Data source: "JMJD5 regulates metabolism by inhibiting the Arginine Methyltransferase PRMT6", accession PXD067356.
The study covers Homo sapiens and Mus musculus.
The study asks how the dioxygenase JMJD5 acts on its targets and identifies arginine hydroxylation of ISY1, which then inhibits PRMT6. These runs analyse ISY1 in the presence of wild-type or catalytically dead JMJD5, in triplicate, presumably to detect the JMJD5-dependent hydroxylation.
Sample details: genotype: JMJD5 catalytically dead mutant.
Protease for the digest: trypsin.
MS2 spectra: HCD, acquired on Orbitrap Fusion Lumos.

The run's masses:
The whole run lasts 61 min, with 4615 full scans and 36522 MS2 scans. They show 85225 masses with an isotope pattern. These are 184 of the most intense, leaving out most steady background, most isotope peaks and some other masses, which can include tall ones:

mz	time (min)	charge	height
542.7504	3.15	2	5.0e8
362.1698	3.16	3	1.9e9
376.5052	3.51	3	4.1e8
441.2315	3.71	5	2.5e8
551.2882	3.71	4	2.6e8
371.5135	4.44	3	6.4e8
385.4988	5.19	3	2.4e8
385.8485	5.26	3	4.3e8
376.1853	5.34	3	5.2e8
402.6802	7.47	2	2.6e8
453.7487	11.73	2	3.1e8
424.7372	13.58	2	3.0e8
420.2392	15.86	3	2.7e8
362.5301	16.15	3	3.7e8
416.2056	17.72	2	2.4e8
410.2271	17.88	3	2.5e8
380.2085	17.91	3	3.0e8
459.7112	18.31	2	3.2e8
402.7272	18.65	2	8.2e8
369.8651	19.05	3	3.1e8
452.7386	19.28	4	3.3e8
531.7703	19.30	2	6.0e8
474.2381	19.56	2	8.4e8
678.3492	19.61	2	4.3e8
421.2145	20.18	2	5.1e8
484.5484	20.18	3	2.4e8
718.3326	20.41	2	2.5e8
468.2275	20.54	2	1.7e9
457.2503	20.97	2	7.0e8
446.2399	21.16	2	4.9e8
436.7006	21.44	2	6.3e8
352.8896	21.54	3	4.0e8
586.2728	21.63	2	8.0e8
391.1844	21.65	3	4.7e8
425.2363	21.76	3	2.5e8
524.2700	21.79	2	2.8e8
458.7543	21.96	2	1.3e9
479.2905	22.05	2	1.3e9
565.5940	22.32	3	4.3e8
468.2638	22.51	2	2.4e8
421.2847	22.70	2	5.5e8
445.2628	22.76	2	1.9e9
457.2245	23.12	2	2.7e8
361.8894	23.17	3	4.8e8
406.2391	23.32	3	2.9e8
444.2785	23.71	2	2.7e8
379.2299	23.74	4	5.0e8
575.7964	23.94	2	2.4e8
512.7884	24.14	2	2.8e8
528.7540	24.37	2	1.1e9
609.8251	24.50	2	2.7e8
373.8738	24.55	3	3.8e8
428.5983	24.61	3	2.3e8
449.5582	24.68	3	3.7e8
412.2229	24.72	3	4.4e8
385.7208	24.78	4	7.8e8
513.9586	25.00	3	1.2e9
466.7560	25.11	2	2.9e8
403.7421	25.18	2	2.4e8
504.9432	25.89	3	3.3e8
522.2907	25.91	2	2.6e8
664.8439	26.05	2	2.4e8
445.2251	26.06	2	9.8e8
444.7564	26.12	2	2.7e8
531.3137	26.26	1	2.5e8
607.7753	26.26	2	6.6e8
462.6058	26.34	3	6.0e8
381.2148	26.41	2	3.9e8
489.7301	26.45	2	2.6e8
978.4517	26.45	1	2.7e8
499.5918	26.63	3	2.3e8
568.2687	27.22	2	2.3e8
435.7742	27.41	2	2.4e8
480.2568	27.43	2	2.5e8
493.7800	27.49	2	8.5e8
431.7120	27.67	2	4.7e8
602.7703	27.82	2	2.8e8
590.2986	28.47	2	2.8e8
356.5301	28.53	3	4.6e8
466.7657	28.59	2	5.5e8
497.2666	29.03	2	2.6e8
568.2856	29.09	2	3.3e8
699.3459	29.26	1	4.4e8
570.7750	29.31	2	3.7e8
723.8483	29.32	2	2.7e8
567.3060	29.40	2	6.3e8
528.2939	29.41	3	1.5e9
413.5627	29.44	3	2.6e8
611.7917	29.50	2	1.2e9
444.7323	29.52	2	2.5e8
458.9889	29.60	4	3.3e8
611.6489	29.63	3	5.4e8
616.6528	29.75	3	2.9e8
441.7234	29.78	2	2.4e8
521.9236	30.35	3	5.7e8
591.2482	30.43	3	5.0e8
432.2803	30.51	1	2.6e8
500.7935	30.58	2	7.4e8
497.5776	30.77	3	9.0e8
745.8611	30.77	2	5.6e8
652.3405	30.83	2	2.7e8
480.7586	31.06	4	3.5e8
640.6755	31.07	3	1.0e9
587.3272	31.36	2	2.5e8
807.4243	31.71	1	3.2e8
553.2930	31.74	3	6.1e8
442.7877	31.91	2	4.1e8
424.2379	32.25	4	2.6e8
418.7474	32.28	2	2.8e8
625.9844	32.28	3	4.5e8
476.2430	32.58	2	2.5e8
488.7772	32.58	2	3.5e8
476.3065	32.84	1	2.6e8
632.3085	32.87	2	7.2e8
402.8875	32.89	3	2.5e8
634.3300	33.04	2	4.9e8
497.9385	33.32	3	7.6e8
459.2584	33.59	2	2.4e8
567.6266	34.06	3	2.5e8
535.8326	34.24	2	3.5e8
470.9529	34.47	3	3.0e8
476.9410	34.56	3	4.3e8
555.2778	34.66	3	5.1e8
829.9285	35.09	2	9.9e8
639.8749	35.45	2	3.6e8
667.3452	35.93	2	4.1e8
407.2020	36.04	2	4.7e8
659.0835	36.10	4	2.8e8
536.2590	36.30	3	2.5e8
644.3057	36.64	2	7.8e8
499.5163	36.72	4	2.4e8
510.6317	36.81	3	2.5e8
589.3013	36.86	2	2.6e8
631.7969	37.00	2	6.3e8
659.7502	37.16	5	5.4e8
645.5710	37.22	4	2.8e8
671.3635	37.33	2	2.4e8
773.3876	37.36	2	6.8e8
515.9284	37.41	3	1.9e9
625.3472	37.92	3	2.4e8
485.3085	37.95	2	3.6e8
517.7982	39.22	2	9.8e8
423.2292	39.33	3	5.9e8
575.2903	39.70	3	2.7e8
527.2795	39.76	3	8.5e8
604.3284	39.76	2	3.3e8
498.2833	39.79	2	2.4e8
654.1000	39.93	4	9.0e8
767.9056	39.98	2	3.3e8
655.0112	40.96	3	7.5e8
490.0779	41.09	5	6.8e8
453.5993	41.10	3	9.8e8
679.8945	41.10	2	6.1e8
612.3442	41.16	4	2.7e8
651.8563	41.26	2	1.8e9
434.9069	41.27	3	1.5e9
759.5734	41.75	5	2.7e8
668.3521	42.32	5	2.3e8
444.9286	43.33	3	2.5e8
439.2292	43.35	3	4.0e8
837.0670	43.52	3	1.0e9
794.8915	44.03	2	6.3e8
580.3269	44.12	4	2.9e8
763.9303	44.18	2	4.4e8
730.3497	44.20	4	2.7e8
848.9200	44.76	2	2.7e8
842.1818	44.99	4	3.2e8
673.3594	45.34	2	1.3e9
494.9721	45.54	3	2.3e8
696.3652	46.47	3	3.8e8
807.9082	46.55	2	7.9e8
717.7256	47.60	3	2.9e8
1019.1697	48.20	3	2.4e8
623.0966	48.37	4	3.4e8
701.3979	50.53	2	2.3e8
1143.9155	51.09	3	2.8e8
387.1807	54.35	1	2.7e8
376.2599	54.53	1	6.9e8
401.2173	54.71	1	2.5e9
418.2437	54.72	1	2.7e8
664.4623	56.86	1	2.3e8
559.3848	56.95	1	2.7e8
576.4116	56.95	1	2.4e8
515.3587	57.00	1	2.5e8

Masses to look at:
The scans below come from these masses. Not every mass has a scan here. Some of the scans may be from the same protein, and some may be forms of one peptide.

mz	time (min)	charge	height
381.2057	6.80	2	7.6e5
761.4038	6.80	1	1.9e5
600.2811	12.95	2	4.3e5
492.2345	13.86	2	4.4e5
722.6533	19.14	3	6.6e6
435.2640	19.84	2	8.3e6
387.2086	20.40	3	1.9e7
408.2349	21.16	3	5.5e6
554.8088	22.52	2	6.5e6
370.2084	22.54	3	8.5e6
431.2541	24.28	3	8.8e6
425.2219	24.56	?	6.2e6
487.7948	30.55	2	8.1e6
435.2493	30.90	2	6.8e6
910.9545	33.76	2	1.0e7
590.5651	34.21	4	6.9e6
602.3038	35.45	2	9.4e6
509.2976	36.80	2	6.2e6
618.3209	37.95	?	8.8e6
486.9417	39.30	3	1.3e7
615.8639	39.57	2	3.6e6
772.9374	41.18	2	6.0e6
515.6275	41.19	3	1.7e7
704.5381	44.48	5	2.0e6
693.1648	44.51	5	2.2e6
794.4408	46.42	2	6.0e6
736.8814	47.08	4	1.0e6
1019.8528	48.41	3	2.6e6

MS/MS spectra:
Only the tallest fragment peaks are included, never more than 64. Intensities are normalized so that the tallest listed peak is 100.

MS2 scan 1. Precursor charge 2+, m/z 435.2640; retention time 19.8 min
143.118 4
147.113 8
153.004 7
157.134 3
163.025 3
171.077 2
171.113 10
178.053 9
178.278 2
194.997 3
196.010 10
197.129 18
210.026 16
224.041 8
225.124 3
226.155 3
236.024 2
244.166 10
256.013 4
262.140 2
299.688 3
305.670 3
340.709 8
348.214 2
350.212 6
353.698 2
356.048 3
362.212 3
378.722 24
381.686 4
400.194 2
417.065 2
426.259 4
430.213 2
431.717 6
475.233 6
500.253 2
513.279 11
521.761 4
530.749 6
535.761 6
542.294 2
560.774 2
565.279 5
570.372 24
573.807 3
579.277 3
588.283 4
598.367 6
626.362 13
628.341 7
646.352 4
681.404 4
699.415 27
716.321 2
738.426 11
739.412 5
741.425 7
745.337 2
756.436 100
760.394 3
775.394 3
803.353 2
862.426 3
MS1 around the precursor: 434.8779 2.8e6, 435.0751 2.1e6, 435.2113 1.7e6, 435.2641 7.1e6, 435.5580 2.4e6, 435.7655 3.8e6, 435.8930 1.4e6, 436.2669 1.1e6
Proposed peptides: {"LGEGRLPK": "99%"}
Protein: Protein ENL (MLLT1, Q03111)
Fragment annotation: {"y1": 147.11, "y2": 244.17, "y5": 570.37, "y6": 699.42, "y6++": 350.21, "y7": 756.44, "y7++": 378.72, "b2": 171.11, "b5": 513.28, "b6": 626.36, "b7++": 362.21, "y2-H2O": 226.16, "y6-H2O": 681.40, "y7-H2O": 738.43, "y7-NH3": 739.41, "b7-NH3++": 353.70, "a2": 143.12, "a6": 598.37, "parent-H2O++": 426.26, "int GEGR": 400.19}

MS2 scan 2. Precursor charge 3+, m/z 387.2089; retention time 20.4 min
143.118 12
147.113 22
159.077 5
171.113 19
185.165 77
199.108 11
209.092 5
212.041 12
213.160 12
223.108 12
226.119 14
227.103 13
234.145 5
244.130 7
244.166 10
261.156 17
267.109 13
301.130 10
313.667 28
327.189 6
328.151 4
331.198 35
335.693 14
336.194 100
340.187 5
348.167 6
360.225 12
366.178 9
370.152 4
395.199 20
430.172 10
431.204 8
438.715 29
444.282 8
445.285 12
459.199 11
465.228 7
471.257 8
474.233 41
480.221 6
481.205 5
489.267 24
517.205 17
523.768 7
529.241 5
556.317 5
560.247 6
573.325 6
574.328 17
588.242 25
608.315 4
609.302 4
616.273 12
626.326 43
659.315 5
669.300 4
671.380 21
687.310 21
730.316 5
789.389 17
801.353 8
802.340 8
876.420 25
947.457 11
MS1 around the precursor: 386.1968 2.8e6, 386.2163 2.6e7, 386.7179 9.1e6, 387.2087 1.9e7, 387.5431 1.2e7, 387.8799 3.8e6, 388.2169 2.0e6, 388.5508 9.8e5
Proposed peptides: {"LVASYHEVNK": "99%"}
Protein: Rho GTPase-activating protein SYDE2 (SYDE2, Q5VT97)
Fragment annotation: {"y1": 147.11, "y2": 261.16, "y3": 360.23, "y4": 489.27, "y5": 626.33, "y5++": 313.67, "y6": 789.39, "y6++": 395.20, "y7": 876.42, "y7++": 438.72, "y8": 947.46, "y8++": 474.23, "y9++": 523.77, "b2": 213.16, "y2-NH3": 244.13, "y4-H2O": 471.26, "y5-H2O": 608.32, "y5-NH3": 609.30, "y8-H2O++": 465.23, "a2": 185.17, "int VA-CO": 143.12, "int AS": 159.08, "int VA": 171.11, "int HE": 267.11, "int YH": 301.13, "int HEV-H2O": 348.17, "int HEV": 366.18, "int YHE": 430.17, "int ASYH": 459.20, "int HEVN": 480.22, "int SYHE": 517.21, "int YHEV": 529.24}
Probable second peptide in the scan: TPEIPSK [z=2] - b2 199.11, y2 234.15, b3 328.15, y3 331.20, y4 444.28, y5 573.33

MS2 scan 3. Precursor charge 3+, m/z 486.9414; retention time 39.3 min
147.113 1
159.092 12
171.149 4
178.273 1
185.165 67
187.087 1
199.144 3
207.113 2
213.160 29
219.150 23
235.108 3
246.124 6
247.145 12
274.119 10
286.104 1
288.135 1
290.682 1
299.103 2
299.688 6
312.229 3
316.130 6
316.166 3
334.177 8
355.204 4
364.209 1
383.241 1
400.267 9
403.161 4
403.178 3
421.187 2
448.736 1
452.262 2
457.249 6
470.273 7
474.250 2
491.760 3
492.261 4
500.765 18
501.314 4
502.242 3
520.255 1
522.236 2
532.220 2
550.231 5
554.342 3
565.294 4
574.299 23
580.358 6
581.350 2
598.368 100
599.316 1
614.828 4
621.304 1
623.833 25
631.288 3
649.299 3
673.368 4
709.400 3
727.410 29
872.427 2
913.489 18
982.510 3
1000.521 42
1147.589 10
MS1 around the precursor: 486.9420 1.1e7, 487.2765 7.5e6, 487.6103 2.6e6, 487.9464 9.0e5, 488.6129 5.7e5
Proposed peptides: {"LVVFSWEPTPRK": "99%"}
Protein: Rho GTPase-activating protein SYDE2 (SYDE2, Q5VT97)
Fragment annotation: {"y1": 147.11, "y3": 400.27, "y4": 501.31, "y5": 598.37, "y5++": 299.69, "y6": 727.41, "y6++": 364.21, "y7": 913.49, "y7++": 457.25, "y8": 1000.52, "y8++": 500.77, "y9": 1147.59, "y9++": 574.30, "y10++": 623.83, "y11++": 673.37, "b2": 213.16, "b3": 312.23, "y3-NH3": 383.24, "y5-H2O": 580.36, "y5-H2O++": 290.68, "y6-H2O": 709.40, "y6-H2O++": 355.20, "y7-NH3++": 448.74, "y8-H2O": 982.51, "y8-H2O++": 491.76, "y9-H2O++": 565.29, "y10-H2O++": 614.83, "a2": 185.17, "int VV-CO": 171.15, "int VV": 199.14, "int FS-CO": 207.11, "int VF-CO": 219.15, "int FS": 235.11, "int SW-CO": 246.12, "int VF": 247.15, "int SW": 274.12, "int WE-CO": 288.14, "int WE": 316.13, "int VFS-H2O": 316.17, "int VFS": 334.18, "int SWE": 403.16, "int FSW-H2O": 403.18, "int FSW": 421.19, "int PTPR": 452.26, "int VFSW": 520.26, "int FSWE": 550.23, "imm(W)": 159.09, "y8-H2O++ isotope": 492.26}

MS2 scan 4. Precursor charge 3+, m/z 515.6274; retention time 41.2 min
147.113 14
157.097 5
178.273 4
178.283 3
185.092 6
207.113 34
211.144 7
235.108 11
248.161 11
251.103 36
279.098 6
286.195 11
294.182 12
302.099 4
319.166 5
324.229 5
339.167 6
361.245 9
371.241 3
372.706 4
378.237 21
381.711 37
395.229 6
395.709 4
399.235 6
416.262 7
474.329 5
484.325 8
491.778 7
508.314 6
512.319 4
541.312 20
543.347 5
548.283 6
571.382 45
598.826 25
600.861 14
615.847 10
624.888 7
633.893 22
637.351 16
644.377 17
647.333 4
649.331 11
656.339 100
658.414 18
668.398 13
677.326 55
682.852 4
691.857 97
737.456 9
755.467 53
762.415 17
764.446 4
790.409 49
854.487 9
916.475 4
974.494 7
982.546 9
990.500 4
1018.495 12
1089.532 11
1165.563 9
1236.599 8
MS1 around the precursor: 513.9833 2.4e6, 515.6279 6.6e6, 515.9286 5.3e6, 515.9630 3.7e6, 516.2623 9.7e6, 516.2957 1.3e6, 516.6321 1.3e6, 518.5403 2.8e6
Proposed peptides: {"DYLRELPSPLITK": "99%"}
Protein: Rho GTPase-activating protein SYDE2 (SYDE2, Q5VT97)
Fragment annotation: {"y1": 147.11, "y2": 248.16, "y3": 361.25, "y4": 474.33, "y5": 571.38, "y5++": 286.20, "y6": 658.41, "y7": 755.47, "y7++": 378.24, "y11++": 633.89, "b2": 279.10, "b4": 548.28, "b5": 677.33, "b5++": 339.17, "b6": 790.41, "b6++": 395.71, "b8": 974.49, "y7-H2O": 737.46, "y11-H2O++": 624.89, "a2": 251.10, "a5": 649.33, "a6": 762.42, "int PLI": 324.23, "int LPSP": 395.23, "int LRE": 399.24, "int PSPLI": 508.31, "int LREL": 512.32}

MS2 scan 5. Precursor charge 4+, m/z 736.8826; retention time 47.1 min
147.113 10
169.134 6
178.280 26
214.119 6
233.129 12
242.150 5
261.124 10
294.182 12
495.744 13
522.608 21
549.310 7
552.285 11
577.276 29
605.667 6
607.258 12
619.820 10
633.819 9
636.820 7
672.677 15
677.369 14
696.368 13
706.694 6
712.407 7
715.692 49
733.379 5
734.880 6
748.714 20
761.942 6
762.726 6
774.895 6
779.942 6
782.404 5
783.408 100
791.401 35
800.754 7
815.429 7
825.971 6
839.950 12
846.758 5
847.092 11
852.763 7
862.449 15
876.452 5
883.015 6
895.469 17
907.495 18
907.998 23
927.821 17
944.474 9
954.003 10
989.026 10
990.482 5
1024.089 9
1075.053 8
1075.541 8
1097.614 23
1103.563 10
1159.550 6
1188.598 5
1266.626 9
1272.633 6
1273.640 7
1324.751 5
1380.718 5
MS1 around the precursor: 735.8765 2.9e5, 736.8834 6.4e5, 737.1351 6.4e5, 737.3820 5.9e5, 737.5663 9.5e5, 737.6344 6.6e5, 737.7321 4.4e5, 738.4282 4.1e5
Proposed peptides: {"YPVWLHNQDLLPDANSQRVYQIFK": "99%"}
Protein: Isoform 2 of Lung adenoma susceptibility protein 2 (LAS2, Q8IYD9-2)
Fragment annotation: {"y1": 147.11, "y2": 294.18, "y11++": 677.37, "y12++": 734.88, "y13++": 783.41, "y13+++": 522.61, "y14++": 839.95, "y16++": 954.00, "y18++": 1075.05, "y19+++": 762.73, "y21+++": 862.45, "y22+++": 895.47, "y23+++": 927.82, "b2": 261.12, "b9++": 577.28, "b10": 1266.63, "b10++": 633.82, "b21+++": 846.76, "y13-NH3++": 774.90, "a2": 233.13, "int QI": 242.15, "int YQIF": 552.29, "b21+++ isotope": 847.09}

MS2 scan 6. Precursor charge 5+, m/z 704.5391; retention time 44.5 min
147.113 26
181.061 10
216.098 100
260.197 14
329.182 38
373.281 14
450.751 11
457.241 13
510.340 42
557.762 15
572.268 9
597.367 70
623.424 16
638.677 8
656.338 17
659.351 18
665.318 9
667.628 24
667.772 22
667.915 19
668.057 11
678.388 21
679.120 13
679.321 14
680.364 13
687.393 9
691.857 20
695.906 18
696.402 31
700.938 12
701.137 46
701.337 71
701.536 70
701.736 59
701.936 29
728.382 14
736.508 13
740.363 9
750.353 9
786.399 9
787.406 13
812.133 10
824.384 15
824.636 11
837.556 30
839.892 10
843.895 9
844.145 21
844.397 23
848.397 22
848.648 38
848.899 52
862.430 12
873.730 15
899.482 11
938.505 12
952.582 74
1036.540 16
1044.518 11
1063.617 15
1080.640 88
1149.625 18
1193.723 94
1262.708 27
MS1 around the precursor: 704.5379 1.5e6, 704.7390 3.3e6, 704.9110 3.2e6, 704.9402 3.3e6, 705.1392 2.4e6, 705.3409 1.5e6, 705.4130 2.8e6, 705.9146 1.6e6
Proposed peptides: {"KPTTEGFTHDWMVFVRGPEQC[Carbamidomethyl]DIQHFVEK": "90%"}
Protein: Protein ENL (MLLT1, Q03111)
Fragment annotation: {"y1": 147.11, "y5": 659.35, "y6": 787.41, "y7++": 450.75, "y17++": 1044.52, "y18+++": 740.36, "b8": 862.43, "b10++": 557.76, "b22+++": 873.73, "parent-H2O^5": 700.94, "parent-NH3^5": 701.14, "parent-NH3^5 isotope": 701.34, "parent-NH3^5 2nd isotope": 701.54, "parent-NH3^5 3rd isotope": 701.74}

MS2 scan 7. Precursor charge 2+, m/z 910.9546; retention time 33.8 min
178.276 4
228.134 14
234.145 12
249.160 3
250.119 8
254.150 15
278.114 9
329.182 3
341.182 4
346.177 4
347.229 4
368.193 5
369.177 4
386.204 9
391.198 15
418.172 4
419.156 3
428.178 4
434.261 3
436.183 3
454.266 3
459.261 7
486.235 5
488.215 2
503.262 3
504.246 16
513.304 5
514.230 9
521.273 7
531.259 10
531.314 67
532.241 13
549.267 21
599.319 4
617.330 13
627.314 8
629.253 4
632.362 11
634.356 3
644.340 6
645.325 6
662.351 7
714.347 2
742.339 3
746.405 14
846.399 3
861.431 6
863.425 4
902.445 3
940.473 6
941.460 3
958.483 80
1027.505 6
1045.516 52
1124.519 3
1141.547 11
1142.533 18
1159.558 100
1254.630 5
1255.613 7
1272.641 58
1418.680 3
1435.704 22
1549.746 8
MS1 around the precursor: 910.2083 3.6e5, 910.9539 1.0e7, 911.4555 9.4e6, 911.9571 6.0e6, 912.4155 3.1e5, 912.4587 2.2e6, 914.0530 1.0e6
Proposed peptides: {"GTLNYINSPDNTPSLSK": "99%"}
Protein: Rho GTPase-activating protein SYDE2 (SYDE2, Q5VT97)
Fragment annotation: {"y2": 234.15, "y3": 347.23, "y4": 434.26, "y5": 531.31, "y6": 632.36, "y7": 746.41, "y8": 861.43, "y9": 958.48, "y10": 1045.52, "y11": 1159.56, "y12": 1272.64, "y13": 1435.70, "y14": 1549.75, "b4": 386.20, "b5": 549.27, "b6": 662.35, "b8": 863.43, "y5-H2O": 513.30, "y9-H2O": 940.47, "y9-NH3": 941.46, "y10-H2O": 1027.51, "y11-H2O": 1141.55, "y11-NH3": 1142.53, "y12-H2O": 1254.63, "y12-NH3": 1255.61, "y13-NH3": 1418.68, "b3-H2O": 254.15, "b4-H2O": 368.19, "b4-NH3": 369.18, "b5-H2O": 531.26, "b5-NH3": 532.24, "b6-H2O": 644.34, "b6-NH3": 645.33, "b8-NH3": 846.40, "a5": 521.27, "a6": 634.36, "parent-NH3++": 902.45, "int LN": 228.13, "int NY-CO": 250.12, "int NY": 278.11, "int TLN": 329.18, "int LNY": 391.20, "int PDNT": 428.18}

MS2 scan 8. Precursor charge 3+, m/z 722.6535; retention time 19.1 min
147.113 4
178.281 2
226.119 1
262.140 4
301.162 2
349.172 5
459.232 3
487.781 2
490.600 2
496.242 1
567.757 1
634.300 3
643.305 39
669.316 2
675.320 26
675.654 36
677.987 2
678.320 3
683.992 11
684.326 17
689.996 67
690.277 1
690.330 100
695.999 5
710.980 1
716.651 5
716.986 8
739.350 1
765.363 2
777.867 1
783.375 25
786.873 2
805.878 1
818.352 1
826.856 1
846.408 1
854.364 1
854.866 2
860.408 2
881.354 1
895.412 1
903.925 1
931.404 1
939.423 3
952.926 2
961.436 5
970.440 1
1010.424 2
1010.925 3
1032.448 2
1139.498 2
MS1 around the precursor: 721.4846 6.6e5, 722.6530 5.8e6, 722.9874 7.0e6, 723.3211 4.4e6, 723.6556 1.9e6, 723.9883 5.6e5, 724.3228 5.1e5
Proposed peptides: {"GSRSAPGTS[Phospho]PRTSSSSSFSDK": "85%"}
Protein: Protein ENL (MLLT1, Q03111)
Fragment annotation: {"y1": 147.11, "y2": 262.14, "y3": 349.17, "y4": 496.24, "y9": 931.40, "y10": 1032.45, "y12++": 643.31, "y16++": 854.36, "b3": 301.16, "b5": 459.23, "b9": 881.35, "b11++": 567.76, "b20++": 1010.42, "y12-H2O++": 634.30, "b9-H3PO4": 783.38, "b17-H3PO4++": 786.87, "b17-H2O++": 826.86, "b18-H3PO4++": 860.41, "b19-H3PO4++": 903.93, "b20-H3PO4++": 961.44, "parent-H3PO4+++": 690.00, "parent-H2O+++": 716.65, "parent-NH3+++": 716.99, "int APG": 226.12, "parent-H3PO4+++ isotope": 690.33, "y16++ isotope": 854.87, "b20++ isotope": 1010.93}

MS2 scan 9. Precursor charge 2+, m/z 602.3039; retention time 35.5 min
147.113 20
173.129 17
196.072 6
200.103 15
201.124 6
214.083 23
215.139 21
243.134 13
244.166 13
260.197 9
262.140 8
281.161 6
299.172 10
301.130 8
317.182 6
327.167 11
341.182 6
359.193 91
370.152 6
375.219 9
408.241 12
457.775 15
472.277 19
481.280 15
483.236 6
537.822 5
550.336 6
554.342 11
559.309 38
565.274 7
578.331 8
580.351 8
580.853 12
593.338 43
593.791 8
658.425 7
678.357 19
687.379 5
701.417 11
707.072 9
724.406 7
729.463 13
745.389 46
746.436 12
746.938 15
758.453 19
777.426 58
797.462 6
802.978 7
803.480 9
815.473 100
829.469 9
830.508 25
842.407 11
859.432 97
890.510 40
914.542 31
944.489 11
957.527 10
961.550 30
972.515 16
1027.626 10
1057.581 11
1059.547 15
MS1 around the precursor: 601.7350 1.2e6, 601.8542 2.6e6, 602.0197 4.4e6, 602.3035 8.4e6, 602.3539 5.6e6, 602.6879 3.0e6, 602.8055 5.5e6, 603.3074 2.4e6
Proposed peptides: {"GSSINWSLPDK": "99%"}
Protein: Rho GTPase-activating protein SYDE2 (SYDE2, Q5VT97)
Fragment annotation: {"y1": 147.11, "y2": 262.14, "y3": 359.19, "y4": 472.28, "y5": 559.31, "y6": 745.39, "y7": 859.43, "y8": 972.52, "y9": 1059.55, "y3-H2O": 341.18, "y7-NH3": 842.41, "b3-H2O": 214.08, "b4-H2O": 327.17, "parent-NH3++": 593.79}
Probable second peptide in the scan: AQIHDLVLVGGSTRIPK [z=3] - b2 200.10, y2 244.17, b5 565.27, b6 678.36, y7 758.45, b7 777.43, y8 815.47, b8 890.51, y9 914.54, y10 1027.63

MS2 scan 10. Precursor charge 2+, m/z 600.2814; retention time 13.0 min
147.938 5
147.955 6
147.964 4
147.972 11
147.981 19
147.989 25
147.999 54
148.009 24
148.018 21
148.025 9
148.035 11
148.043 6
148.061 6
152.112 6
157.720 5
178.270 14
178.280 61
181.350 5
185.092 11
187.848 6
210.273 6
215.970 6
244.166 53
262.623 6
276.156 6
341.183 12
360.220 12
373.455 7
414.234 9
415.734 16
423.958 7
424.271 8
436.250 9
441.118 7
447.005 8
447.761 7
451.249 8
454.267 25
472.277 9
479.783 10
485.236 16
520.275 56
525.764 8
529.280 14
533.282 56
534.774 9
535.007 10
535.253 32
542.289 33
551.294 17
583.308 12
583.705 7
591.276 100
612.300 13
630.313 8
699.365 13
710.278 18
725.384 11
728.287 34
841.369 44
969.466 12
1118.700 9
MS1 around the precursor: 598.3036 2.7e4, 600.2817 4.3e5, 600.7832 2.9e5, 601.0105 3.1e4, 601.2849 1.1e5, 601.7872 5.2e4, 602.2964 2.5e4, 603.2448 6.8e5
Proposed peptides: {"ETKLESTS[Phospho]PK": "65%"}
Protein: Protein ENL (MLLT1, Q03111), if the peptide is right
Fragment annotation: {"y2": 244.17, "y6": 728.29, "y7": 841.37, "y8": 969.47, "y8++": 485.24, "b4": 472.28, "y4-H3PO4": 414.23, "y6-H3PO4": 630.31, "y6-H2O": 710.28, "y8-H3PO4++": 436.25, "b3-H2O": 341.18, "b4-H2O": 454.27, "b5-H2O": 583.31, "parent-H3PO4++": 551.29, "parent-H2O++": 591.28}

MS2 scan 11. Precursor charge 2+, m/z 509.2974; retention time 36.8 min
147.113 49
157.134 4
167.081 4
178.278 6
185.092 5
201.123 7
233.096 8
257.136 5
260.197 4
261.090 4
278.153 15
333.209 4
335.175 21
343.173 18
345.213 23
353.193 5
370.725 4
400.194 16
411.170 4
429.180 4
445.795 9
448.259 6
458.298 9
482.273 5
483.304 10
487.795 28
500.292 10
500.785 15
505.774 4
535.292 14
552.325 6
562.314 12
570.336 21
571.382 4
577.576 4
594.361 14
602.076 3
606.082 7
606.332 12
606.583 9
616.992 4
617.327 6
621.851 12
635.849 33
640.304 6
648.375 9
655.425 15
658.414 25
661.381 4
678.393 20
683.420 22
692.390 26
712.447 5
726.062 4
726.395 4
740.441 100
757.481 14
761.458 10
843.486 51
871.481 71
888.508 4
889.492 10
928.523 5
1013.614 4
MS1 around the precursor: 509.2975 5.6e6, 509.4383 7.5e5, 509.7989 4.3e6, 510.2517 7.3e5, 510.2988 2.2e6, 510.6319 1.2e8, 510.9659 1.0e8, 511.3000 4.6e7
Proposed peptides: {"[Carbamyl]-GRLLSLGMK": "80%"}
Protein: Rho GTPase-activating protein SYDE2 (SYDE2, Q5VT97), if the peptide is right
Fragment annotation: {"y1": 147.11, "y2": 278.15, "y3": 335.18, "y4": 448.26, "y5": 535.29, "y6": 648.38, "y7": 761.46, "b2": 257.14, "b4": 483.30, "b5": 570.34, "b6": 683.42, "b7": 740.44, "b7++": 370.73, "b8": 871.48, "b3-NH3": 353.19, "b5-H2O": 552.33, "b6-H2O++": 333.21, "a6": 655.43, "a7": 712.45, "a8": 843.49, "parent-H2O++": 500.29, "parent-NH3++": 500.79, "int LS": 201.12}

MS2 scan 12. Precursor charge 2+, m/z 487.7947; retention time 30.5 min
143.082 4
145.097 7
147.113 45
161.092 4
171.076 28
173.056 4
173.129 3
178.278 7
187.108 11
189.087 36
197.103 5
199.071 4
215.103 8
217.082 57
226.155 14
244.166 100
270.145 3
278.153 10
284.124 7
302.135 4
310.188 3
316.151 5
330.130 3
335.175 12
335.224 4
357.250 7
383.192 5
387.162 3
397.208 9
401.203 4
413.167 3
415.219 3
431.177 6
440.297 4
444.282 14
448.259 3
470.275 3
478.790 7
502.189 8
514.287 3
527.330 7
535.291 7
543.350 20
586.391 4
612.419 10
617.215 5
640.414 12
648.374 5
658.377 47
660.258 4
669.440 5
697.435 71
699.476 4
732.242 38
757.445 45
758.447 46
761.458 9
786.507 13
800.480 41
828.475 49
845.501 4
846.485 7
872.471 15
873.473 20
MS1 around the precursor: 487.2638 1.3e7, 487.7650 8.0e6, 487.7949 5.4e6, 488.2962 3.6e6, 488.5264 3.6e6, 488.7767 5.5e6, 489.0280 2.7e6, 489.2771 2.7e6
Proposed peptides: {"GRLLSLGMK": "99%"}
Protein: Rho GTPase-activating protein SYDE2 (SYDE2, Q5VT97)
Fragment annotation: {"y1": 147.11, "y2": 278.15, "y3": 335.18, "y4": 448.26, "y5": 535.29, "y6": 648.37, "y7": 761.46, "b4": 440.30, "b5": 527.33, "b6": 640.41, "b7": 697.44, "b8": 828.48, "b2-NH3": 197.10, "b3-NH3": 310.19, "a6": 612.42, "a7": 669.44, "a8": 800.48, "parent-H2O++": 478.79}
Probable second peptide in the scan: TDVDVSLPK [z=2] - b2 217.08, y2 244.17, b3 316.15, y3 357.25, b4 431.18, y4 444.28, y5 543.35, y6 658.38, y7 757.45, y8 872.47

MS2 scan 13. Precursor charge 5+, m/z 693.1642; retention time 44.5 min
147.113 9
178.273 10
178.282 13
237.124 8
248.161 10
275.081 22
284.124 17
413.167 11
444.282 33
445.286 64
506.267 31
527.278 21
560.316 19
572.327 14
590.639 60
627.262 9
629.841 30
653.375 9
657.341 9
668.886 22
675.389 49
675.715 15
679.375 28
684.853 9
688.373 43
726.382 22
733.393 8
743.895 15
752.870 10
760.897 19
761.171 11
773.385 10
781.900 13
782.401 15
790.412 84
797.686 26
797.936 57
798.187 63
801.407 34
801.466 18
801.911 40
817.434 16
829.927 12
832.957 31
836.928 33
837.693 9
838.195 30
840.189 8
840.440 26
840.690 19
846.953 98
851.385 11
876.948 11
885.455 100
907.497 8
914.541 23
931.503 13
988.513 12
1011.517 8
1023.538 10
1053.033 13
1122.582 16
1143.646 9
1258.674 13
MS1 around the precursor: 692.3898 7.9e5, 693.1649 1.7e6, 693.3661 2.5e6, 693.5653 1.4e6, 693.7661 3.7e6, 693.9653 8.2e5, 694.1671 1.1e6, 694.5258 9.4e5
Proposed peptides: none found

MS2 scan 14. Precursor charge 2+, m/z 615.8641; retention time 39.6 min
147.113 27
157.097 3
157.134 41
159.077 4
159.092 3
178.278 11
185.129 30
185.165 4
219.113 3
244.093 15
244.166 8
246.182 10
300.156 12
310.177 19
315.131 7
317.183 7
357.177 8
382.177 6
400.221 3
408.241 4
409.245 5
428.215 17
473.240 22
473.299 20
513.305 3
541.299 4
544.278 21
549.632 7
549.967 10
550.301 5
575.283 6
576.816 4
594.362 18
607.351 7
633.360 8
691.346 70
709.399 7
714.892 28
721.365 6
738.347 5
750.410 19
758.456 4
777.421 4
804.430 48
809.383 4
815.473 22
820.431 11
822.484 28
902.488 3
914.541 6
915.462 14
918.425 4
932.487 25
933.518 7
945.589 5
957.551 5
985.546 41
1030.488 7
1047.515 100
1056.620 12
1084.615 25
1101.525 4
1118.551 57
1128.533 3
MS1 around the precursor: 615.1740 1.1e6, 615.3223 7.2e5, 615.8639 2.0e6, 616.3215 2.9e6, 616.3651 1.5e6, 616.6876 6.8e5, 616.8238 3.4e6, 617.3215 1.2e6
Proposed peptides: {"[Carbamyl]-LEPRGLIYVK": "85%"}
Protein: Rho GTPase-activating protein SYDE2 (SYDE2, Q5VT97)
Fragment annotation: {"y1": 147.11, "y2": 246.18, "y3": 409.25, "y8": 945.59, "y8++": 473.30, "b1": 157.10, "b6": 709.40, "b7": 822.48, "b8": 985.55, "b9": 1084.62, "y9-H2O": 1056.62, "a8": 957.55, "parent-NH3++": 607.35}

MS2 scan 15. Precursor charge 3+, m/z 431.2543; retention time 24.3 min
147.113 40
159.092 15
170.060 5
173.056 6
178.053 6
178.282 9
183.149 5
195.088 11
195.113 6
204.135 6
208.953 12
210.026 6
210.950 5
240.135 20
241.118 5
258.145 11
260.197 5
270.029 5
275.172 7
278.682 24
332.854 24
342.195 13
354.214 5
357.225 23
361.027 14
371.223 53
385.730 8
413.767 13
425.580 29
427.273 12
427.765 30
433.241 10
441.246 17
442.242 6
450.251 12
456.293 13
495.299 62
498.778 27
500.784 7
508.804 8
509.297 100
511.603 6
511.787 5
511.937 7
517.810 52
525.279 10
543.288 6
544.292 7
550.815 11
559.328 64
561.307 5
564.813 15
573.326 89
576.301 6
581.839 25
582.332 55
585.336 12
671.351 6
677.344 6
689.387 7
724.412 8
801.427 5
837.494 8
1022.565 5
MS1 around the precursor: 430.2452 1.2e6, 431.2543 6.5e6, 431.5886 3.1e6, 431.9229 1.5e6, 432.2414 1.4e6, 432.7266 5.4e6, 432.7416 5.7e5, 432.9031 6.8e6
Proposed peptides: {"RLSVERIYQK": "99%"}
Protein: DNA topoisomerase 2-alpha (TOP2A, P11388)
Fragment annotation: {"y1": 147.11, "y2": 275.17, "y5++": 354.21, "y8": 1022.57, "y8++": 511.79, "b3": 357.23, "b4": 456.29, "b5": 585.34, "b6++": 371.22, "b7++": 427.77, "b8++": 509.30, "b9++": 573.33, "y2-NH3": 258.15, "y9-H2O++": 559.33, "b6-NH3": 724.41, "b7-NH3": 837.49, "b8-NH3++": 500.78, "b9-NH3++": 564.81, "parent-NH3+++": 425.58}

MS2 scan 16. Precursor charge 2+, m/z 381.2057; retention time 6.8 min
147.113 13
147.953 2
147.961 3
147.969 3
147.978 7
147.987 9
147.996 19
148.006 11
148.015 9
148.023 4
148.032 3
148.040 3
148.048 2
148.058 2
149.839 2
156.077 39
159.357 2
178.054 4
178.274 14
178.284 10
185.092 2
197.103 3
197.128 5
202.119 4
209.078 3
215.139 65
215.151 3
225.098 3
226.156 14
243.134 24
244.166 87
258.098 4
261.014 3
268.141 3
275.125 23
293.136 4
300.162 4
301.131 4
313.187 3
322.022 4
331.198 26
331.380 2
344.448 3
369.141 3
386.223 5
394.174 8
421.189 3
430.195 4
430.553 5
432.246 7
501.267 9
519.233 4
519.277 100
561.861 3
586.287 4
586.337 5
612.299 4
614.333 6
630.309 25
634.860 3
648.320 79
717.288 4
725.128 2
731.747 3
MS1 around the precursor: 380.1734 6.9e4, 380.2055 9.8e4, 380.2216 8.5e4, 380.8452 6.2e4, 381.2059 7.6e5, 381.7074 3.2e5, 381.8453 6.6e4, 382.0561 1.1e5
Proposed peptides: {"LESTSPK": "99%"}
Protein: Protein ENL (MLLT1, Q03111) (or a close relative)
Fragment annotation: {"y1": 147.11, "y2": 244.17, "y3": 331.20, "y4": 432.25, "y5": 519.28, "y6": 648.32, "b2": 243.13, "y2-H2O": 226.16, "y3-H2O": 313.19, "y5-H2O": 501.27, "y6-H2O": 630.31, "a2": 215.14, "int SP": 185.09}

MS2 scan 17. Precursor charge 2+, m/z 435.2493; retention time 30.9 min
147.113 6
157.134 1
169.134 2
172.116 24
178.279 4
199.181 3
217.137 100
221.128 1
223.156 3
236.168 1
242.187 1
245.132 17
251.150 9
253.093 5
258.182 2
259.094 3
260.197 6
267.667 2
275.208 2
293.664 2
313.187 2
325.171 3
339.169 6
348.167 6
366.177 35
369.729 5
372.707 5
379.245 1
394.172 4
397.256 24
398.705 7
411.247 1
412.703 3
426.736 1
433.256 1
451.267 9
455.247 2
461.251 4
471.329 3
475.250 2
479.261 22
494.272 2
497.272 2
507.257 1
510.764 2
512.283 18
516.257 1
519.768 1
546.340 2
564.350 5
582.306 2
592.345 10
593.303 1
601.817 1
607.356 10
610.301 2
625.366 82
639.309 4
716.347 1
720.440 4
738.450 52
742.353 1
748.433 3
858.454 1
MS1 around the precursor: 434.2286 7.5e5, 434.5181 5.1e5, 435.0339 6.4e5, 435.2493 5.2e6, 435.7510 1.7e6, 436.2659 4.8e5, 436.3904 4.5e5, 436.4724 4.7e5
Proposed peptides: {"MLLDHLK": "99%"}
Protein: Rho GTPase-activating protein SYDE2 (SYDE2, Q5VT97)
Fragment annotation: {"y1": 147.11, "y2": 260.20, "y3": 397.26, "y4": 512.28, "y5": 625.37, "y5++": 313.19, "y6": 738.45, "y6++": 369.73, "b2": 245.13, "b5": 610.30, "y2-H2O": 242.19, "y3-H2O": 379.25, "y4-H2O": 494.27, "y5-H2O": 607.36, "y6-H2O": 720.44, "a2": 217.14, "a5": 582.31, "parent-NH3++": 426.74, "int HL-CO": 223.16, "int HL": 251.15, "int DH": 253.09, "int LDH": 366.18, "int LLDH": 479.26}

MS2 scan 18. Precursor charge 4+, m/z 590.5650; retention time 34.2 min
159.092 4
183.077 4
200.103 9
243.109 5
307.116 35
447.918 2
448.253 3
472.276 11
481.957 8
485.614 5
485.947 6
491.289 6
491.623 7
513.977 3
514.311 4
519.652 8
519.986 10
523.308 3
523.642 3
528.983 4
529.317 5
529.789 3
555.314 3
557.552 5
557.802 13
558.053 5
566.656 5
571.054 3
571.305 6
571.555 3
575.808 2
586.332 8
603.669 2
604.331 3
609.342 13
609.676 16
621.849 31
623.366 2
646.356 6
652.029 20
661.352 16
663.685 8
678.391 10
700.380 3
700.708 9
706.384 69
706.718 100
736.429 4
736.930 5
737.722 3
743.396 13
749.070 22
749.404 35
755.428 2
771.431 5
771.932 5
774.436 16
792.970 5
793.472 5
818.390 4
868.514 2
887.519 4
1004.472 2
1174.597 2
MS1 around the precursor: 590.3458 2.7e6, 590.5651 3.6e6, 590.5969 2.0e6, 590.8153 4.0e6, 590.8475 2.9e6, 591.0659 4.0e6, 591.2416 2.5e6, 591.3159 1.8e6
Proposed peptides: unassigned

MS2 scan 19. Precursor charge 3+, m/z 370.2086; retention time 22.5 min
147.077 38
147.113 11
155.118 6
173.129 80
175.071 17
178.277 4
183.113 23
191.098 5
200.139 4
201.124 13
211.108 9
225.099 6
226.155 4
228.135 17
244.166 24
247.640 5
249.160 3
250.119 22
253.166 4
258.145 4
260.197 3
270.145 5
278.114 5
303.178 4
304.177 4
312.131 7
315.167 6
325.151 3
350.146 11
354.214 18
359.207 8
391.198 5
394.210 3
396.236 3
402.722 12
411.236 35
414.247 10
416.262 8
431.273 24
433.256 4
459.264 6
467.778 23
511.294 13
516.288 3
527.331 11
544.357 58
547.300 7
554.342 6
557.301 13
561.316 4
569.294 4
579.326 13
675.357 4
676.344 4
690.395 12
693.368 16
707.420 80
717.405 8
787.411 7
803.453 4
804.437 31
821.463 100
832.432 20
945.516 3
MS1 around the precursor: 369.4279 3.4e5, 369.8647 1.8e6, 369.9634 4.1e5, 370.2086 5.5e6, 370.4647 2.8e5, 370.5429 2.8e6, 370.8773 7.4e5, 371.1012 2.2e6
Proposed peptides: {"SSLNYLRQK": "99%"}
Protein: Rho GTPase-activating protein SYDE2 (SYDE2, Q5VT97)
Fragment annotation: {"y1": 147.11, "y3": 431.27, "y4": 544.36, "y5": 707.42, "y5++": 354.21, "y6": 821.46, "y6++": 411.24, "y7++": 467.78, "y8++": 511.29, "b2": 175.07, "y2-NH3": 258.15, "y3-NH3": 414.25, "y4-NH3": 527.33, "y5-NH3": 690.40, "y6-NH3": 804.44, "y6-NH3++": 402.72, "y7-NH3++": 459.26, "b3-H2O": 270.15, "a2": 147.08, "int SL-CO": 173.13, "int SL-H2O": 183.11, "int LN-CO": 200.14, "int SL": 201.12, "int LN": 228.14, "int NY-CO": 250.12, "int NY": 278.11, "int SLN": 315.17, "int LNY": 391.20, "int YLR": 433.26, "int NYLR": 547.30, "int YLRQ": 561.32}

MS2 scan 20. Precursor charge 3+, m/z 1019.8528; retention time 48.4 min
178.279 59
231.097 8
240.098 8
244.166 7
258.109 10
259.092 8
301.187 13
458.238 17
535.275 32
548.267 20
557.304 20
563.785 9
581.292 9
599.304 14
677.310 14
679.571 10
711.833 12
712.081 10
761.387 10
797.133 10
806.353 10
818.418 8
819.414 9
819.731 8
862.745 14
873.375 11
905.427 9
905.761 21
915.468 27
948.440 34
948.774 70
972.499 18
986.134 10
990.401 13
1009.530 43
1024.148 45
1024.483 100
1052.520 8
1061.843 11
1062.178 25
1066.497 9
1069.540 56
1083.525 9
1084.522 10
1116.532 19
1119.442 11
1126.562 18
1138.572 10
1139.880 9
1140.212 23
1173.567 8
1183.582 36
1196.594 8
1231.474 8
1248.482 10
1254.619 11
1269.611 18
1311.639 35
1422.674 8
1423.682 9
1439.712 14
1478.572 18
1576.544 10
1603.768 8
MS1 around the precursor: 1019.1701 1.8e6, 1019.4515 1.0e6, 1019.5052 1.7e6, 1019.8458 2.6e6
Proposed peptides: {"SPFAGSGILAATNSTELGIMEPSSPNPSPVK via the M+1 peak": "60%"}
Protein: Rho GTPase-activating protein SYDE2 (SYDE2, Q5VT97), if the peptide is right
Fragment annotation: {"y10": 1009.53, "y11": 1138.57, "y12": 1269.61, "y14": 1439.71}

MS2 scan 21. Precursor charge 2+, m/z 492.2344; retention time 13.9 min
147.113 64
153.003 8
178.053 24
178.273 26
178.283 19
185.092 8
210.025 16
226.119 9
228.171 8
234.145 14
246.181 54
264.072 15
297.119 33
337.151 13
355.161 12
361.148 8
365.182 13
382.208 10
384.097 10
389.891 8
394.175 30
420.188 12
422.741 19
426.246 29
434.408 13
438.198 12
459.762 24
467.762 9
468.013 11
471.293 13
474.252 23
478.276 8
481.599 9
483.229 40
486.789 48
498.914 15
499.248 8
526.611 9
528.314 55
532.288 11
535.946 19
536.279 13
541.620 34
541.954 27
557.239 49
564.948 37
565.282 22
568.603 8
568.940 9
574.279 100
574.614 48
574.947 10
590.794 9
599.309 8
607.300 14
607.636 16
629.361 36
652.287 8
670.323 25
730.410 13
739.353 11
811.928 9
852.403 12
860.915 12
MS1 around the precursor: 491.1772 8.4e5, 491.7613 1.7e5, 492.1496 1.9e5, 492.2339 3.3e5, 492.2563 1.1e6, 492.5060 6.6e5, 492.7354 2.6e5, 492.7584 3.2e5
Proposed peptides: {"QGQIYC[Carbamidomethyl]SK": "99%"}
Protein: Prickle-like protein 1 (PRICKLE1, Q96MT3)
Fragment annotation: {"y1": 147.11, "y2": 234.15, "y3": 394.18, "y4": 557.24, "y5": 670.32, "b3-NH3": 297.12, "parent-H2O++": 483.23}

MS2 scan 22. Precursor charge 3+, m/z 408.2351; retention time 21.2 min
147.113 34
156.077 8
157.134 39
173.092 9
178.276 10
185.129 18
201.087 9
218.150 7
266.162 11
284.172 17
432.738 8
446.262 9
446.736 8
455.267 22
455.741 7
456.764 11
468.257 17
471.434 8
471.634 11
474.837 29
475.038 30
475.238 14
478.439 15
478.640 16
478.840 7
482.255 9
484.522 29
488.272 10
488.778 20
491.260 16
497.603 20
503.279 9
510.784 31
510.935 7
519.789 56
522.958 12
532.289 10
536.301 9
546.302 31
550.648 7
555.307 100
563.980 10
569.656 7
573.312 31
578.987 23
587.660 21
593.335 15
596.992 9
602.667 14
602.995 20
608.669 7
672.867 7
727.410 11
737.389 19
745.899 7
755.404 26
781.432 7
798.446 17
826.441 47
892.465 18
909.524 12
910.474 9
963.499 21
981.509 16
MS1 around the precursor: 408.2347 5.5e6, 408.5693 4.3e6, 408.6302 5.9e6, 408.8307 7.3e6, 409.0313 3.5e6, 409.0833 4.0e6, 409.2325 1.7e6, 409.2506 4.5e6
Proposed peptides: {"LAEAERVGLHK": "99%"}
Protein: DNA topoisomerase 2-alpha (TOP2A, P11388)
Fragment annotation: {"y1": 147.11, "y2": 284.17, "y8": 909.52, "y8++": 455.27, "y9++": 519.79, "y10++": 555.31, "b2": 185.13, "b8": 826.44, "y2-H2O": 266.16, "y8-H2O++": 446.26, "y9-H2O++": 510.78, "y10-H2O++": 546.30, "a2": 157.13, "a8": 798.45}

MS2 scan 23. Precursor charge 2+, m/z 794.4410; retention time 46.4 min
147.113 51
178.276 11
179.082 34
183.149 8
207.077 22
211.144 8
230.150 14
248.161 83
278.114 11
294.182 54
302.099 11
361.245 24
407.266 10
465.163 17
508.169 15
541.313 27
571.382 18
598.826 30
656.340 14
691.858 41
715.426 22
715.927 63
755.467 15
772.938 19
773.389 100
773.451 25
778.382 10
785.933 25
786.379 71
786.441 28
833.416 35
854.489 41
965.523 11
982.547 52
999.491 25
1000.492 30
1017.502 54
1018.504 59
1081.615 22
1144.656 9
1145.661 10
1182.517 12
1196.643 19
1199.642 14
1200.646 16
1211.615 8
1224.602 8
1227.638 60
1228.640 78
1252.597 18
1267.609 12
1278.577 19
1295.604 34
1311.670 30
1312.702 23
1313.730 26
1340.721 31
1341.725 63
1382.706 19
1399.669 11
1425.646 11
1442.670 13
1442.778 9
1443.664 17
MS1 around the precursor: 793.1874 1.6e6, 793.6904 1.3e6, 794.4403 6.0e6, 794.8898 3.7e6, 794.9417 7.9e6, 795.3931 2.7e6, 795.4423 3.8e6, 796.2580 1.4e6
Against scan 4, the neutral mass is about 43.01 Da heavier. The peaks in common include scan 4's y1, y2, y3, y5 and y7. Shifted by that mass: scan 4's b6 to 833.42, b8 to 1017.50.
Proposed peptides: {"[Carbamyl]-DYLRELPSPLITK": "75%"}
Protein: Rho GTPase-activating protein SYDE2 (SYDE2, Q5VT97), if the peptide is right
Fragment annotation: {"y1": 147.11, "y2": 248.16, "y3": 361.25, "y5": 571.38, "y7": 755.47, "y12++": 715.43, "b6": 833.42, "b8": 1017.50, "b10": 1227.64, "b11": 1340.72, "y2-H2O": 230.15, "b8-H2O": 999.49, "a10": 1199.64, "parent-NH3++": 785.93, "parent-NH3++ isotope": 786.44, "b8-H2O isotope": 1000.49, "b8 isotope": 1018.50, "a10 isotope": 1200.65, "b10 isotope": 1228.64}

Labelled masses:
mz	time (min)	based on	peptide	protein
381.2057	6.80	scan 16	LESTSPK	MLLT1 (or a close relative)
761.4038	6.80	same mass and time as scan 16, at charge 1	LESTSPK	MLLT1 (or a close relative)
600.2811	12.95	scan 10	ETKLESTS[Phospho]PK (uncertain)	MLLT1, if the peptide is right
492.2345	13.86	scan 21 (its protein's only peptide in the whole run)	QGQIYC[Carbamidomethyl]SK	PRICKLE1 (rests on one peptide)
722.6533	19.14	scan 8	GSRSAPGTS[Phospho]PRTSSSSSFSDK	MLLT1
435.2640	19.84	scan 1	LGEGRLPK	MLLT1
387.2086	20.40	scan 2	LVASYHEVNK	SYDE2
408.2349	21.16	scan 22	LAEAERVGLHK	TOP2A
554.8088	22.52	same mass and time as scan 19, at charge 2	SSLNYLRQK	SYDE2
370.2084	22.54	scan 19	SSLNYLRQK	SYDE2
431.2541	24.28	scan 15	RLSVERIYQK	TOP2A
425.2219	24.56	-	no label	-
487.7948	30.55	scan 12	GRLLSLGMK	SYDE2
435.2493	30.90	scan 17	MLLDHLK	SYDE2
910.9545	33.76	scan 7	GTLNYINSPDNTPSLSK	SYDE2
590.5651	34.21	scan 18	no label	-
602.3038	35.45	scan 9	GSSINWSLPDK	SYDE2
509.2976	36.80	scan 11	[Carbamyl]-GRLLSLGMK (uncertain)	SYDE2, if the peptide is right
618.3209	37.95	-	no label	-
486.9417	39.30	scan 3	LVVFSWEPTPRK	SYDE2
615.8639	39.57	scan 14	[Carbamyl]-LEPRGLIYVK	SYDE2
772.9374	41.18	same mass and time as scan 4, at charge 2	DYLRELPSPLITK	SYDE2
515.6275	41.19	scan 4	DYLRELPSPLITK	SYDE2
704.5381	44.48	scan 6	KPTTEGFTHDWMVFVRGPEQC[Carbamidomethyl]DIQHFVEK	MLLT1
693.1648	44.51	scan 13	no label	-
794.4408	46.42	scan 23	[Carbamyl]-DYLRELPSPLITK (uncertain)	SYDE2, if the peptide is right
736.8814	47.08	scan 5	YPVWLHNQDLLPDANSQRVYQIFK	LAS2
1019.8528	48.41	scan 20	SPFAGSGILAATNSTELGIMEPSSPNPSPVK via the M+1 peak (uncertain)	SYDE2, if the peptide is right

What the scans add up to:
- Scans 1, 6, 8 and 16: 4 peptides of Protein ENL (MLLT1, Q03111). These scans cover residues 22-50, 233-240, 263-269 and 307-327 of its 559 residues. 1 of the peptides could also come from a close relative. Scan 10 may belong here too.
- Scans 2, 3, 4, 7, 9, 12, 14, 17 and 19: 9 peptides of Rho GTPase-activating protein SYDE2 (SYDE2, Q5VT97). These scans cover residues 198-206, 509-519, 547-563, 744-755, 782-791, 895-907, 956-972 and 1047-1055 of its 1194 residues. Scans 11, 20 and 23 may belong here too.
- Scans 15 and 22: 2 peptides of DNA topoisomerase 2-alpha (TOP2A, P11388). These scans cover residues 27-36 and 977-987 of its 1531 residues.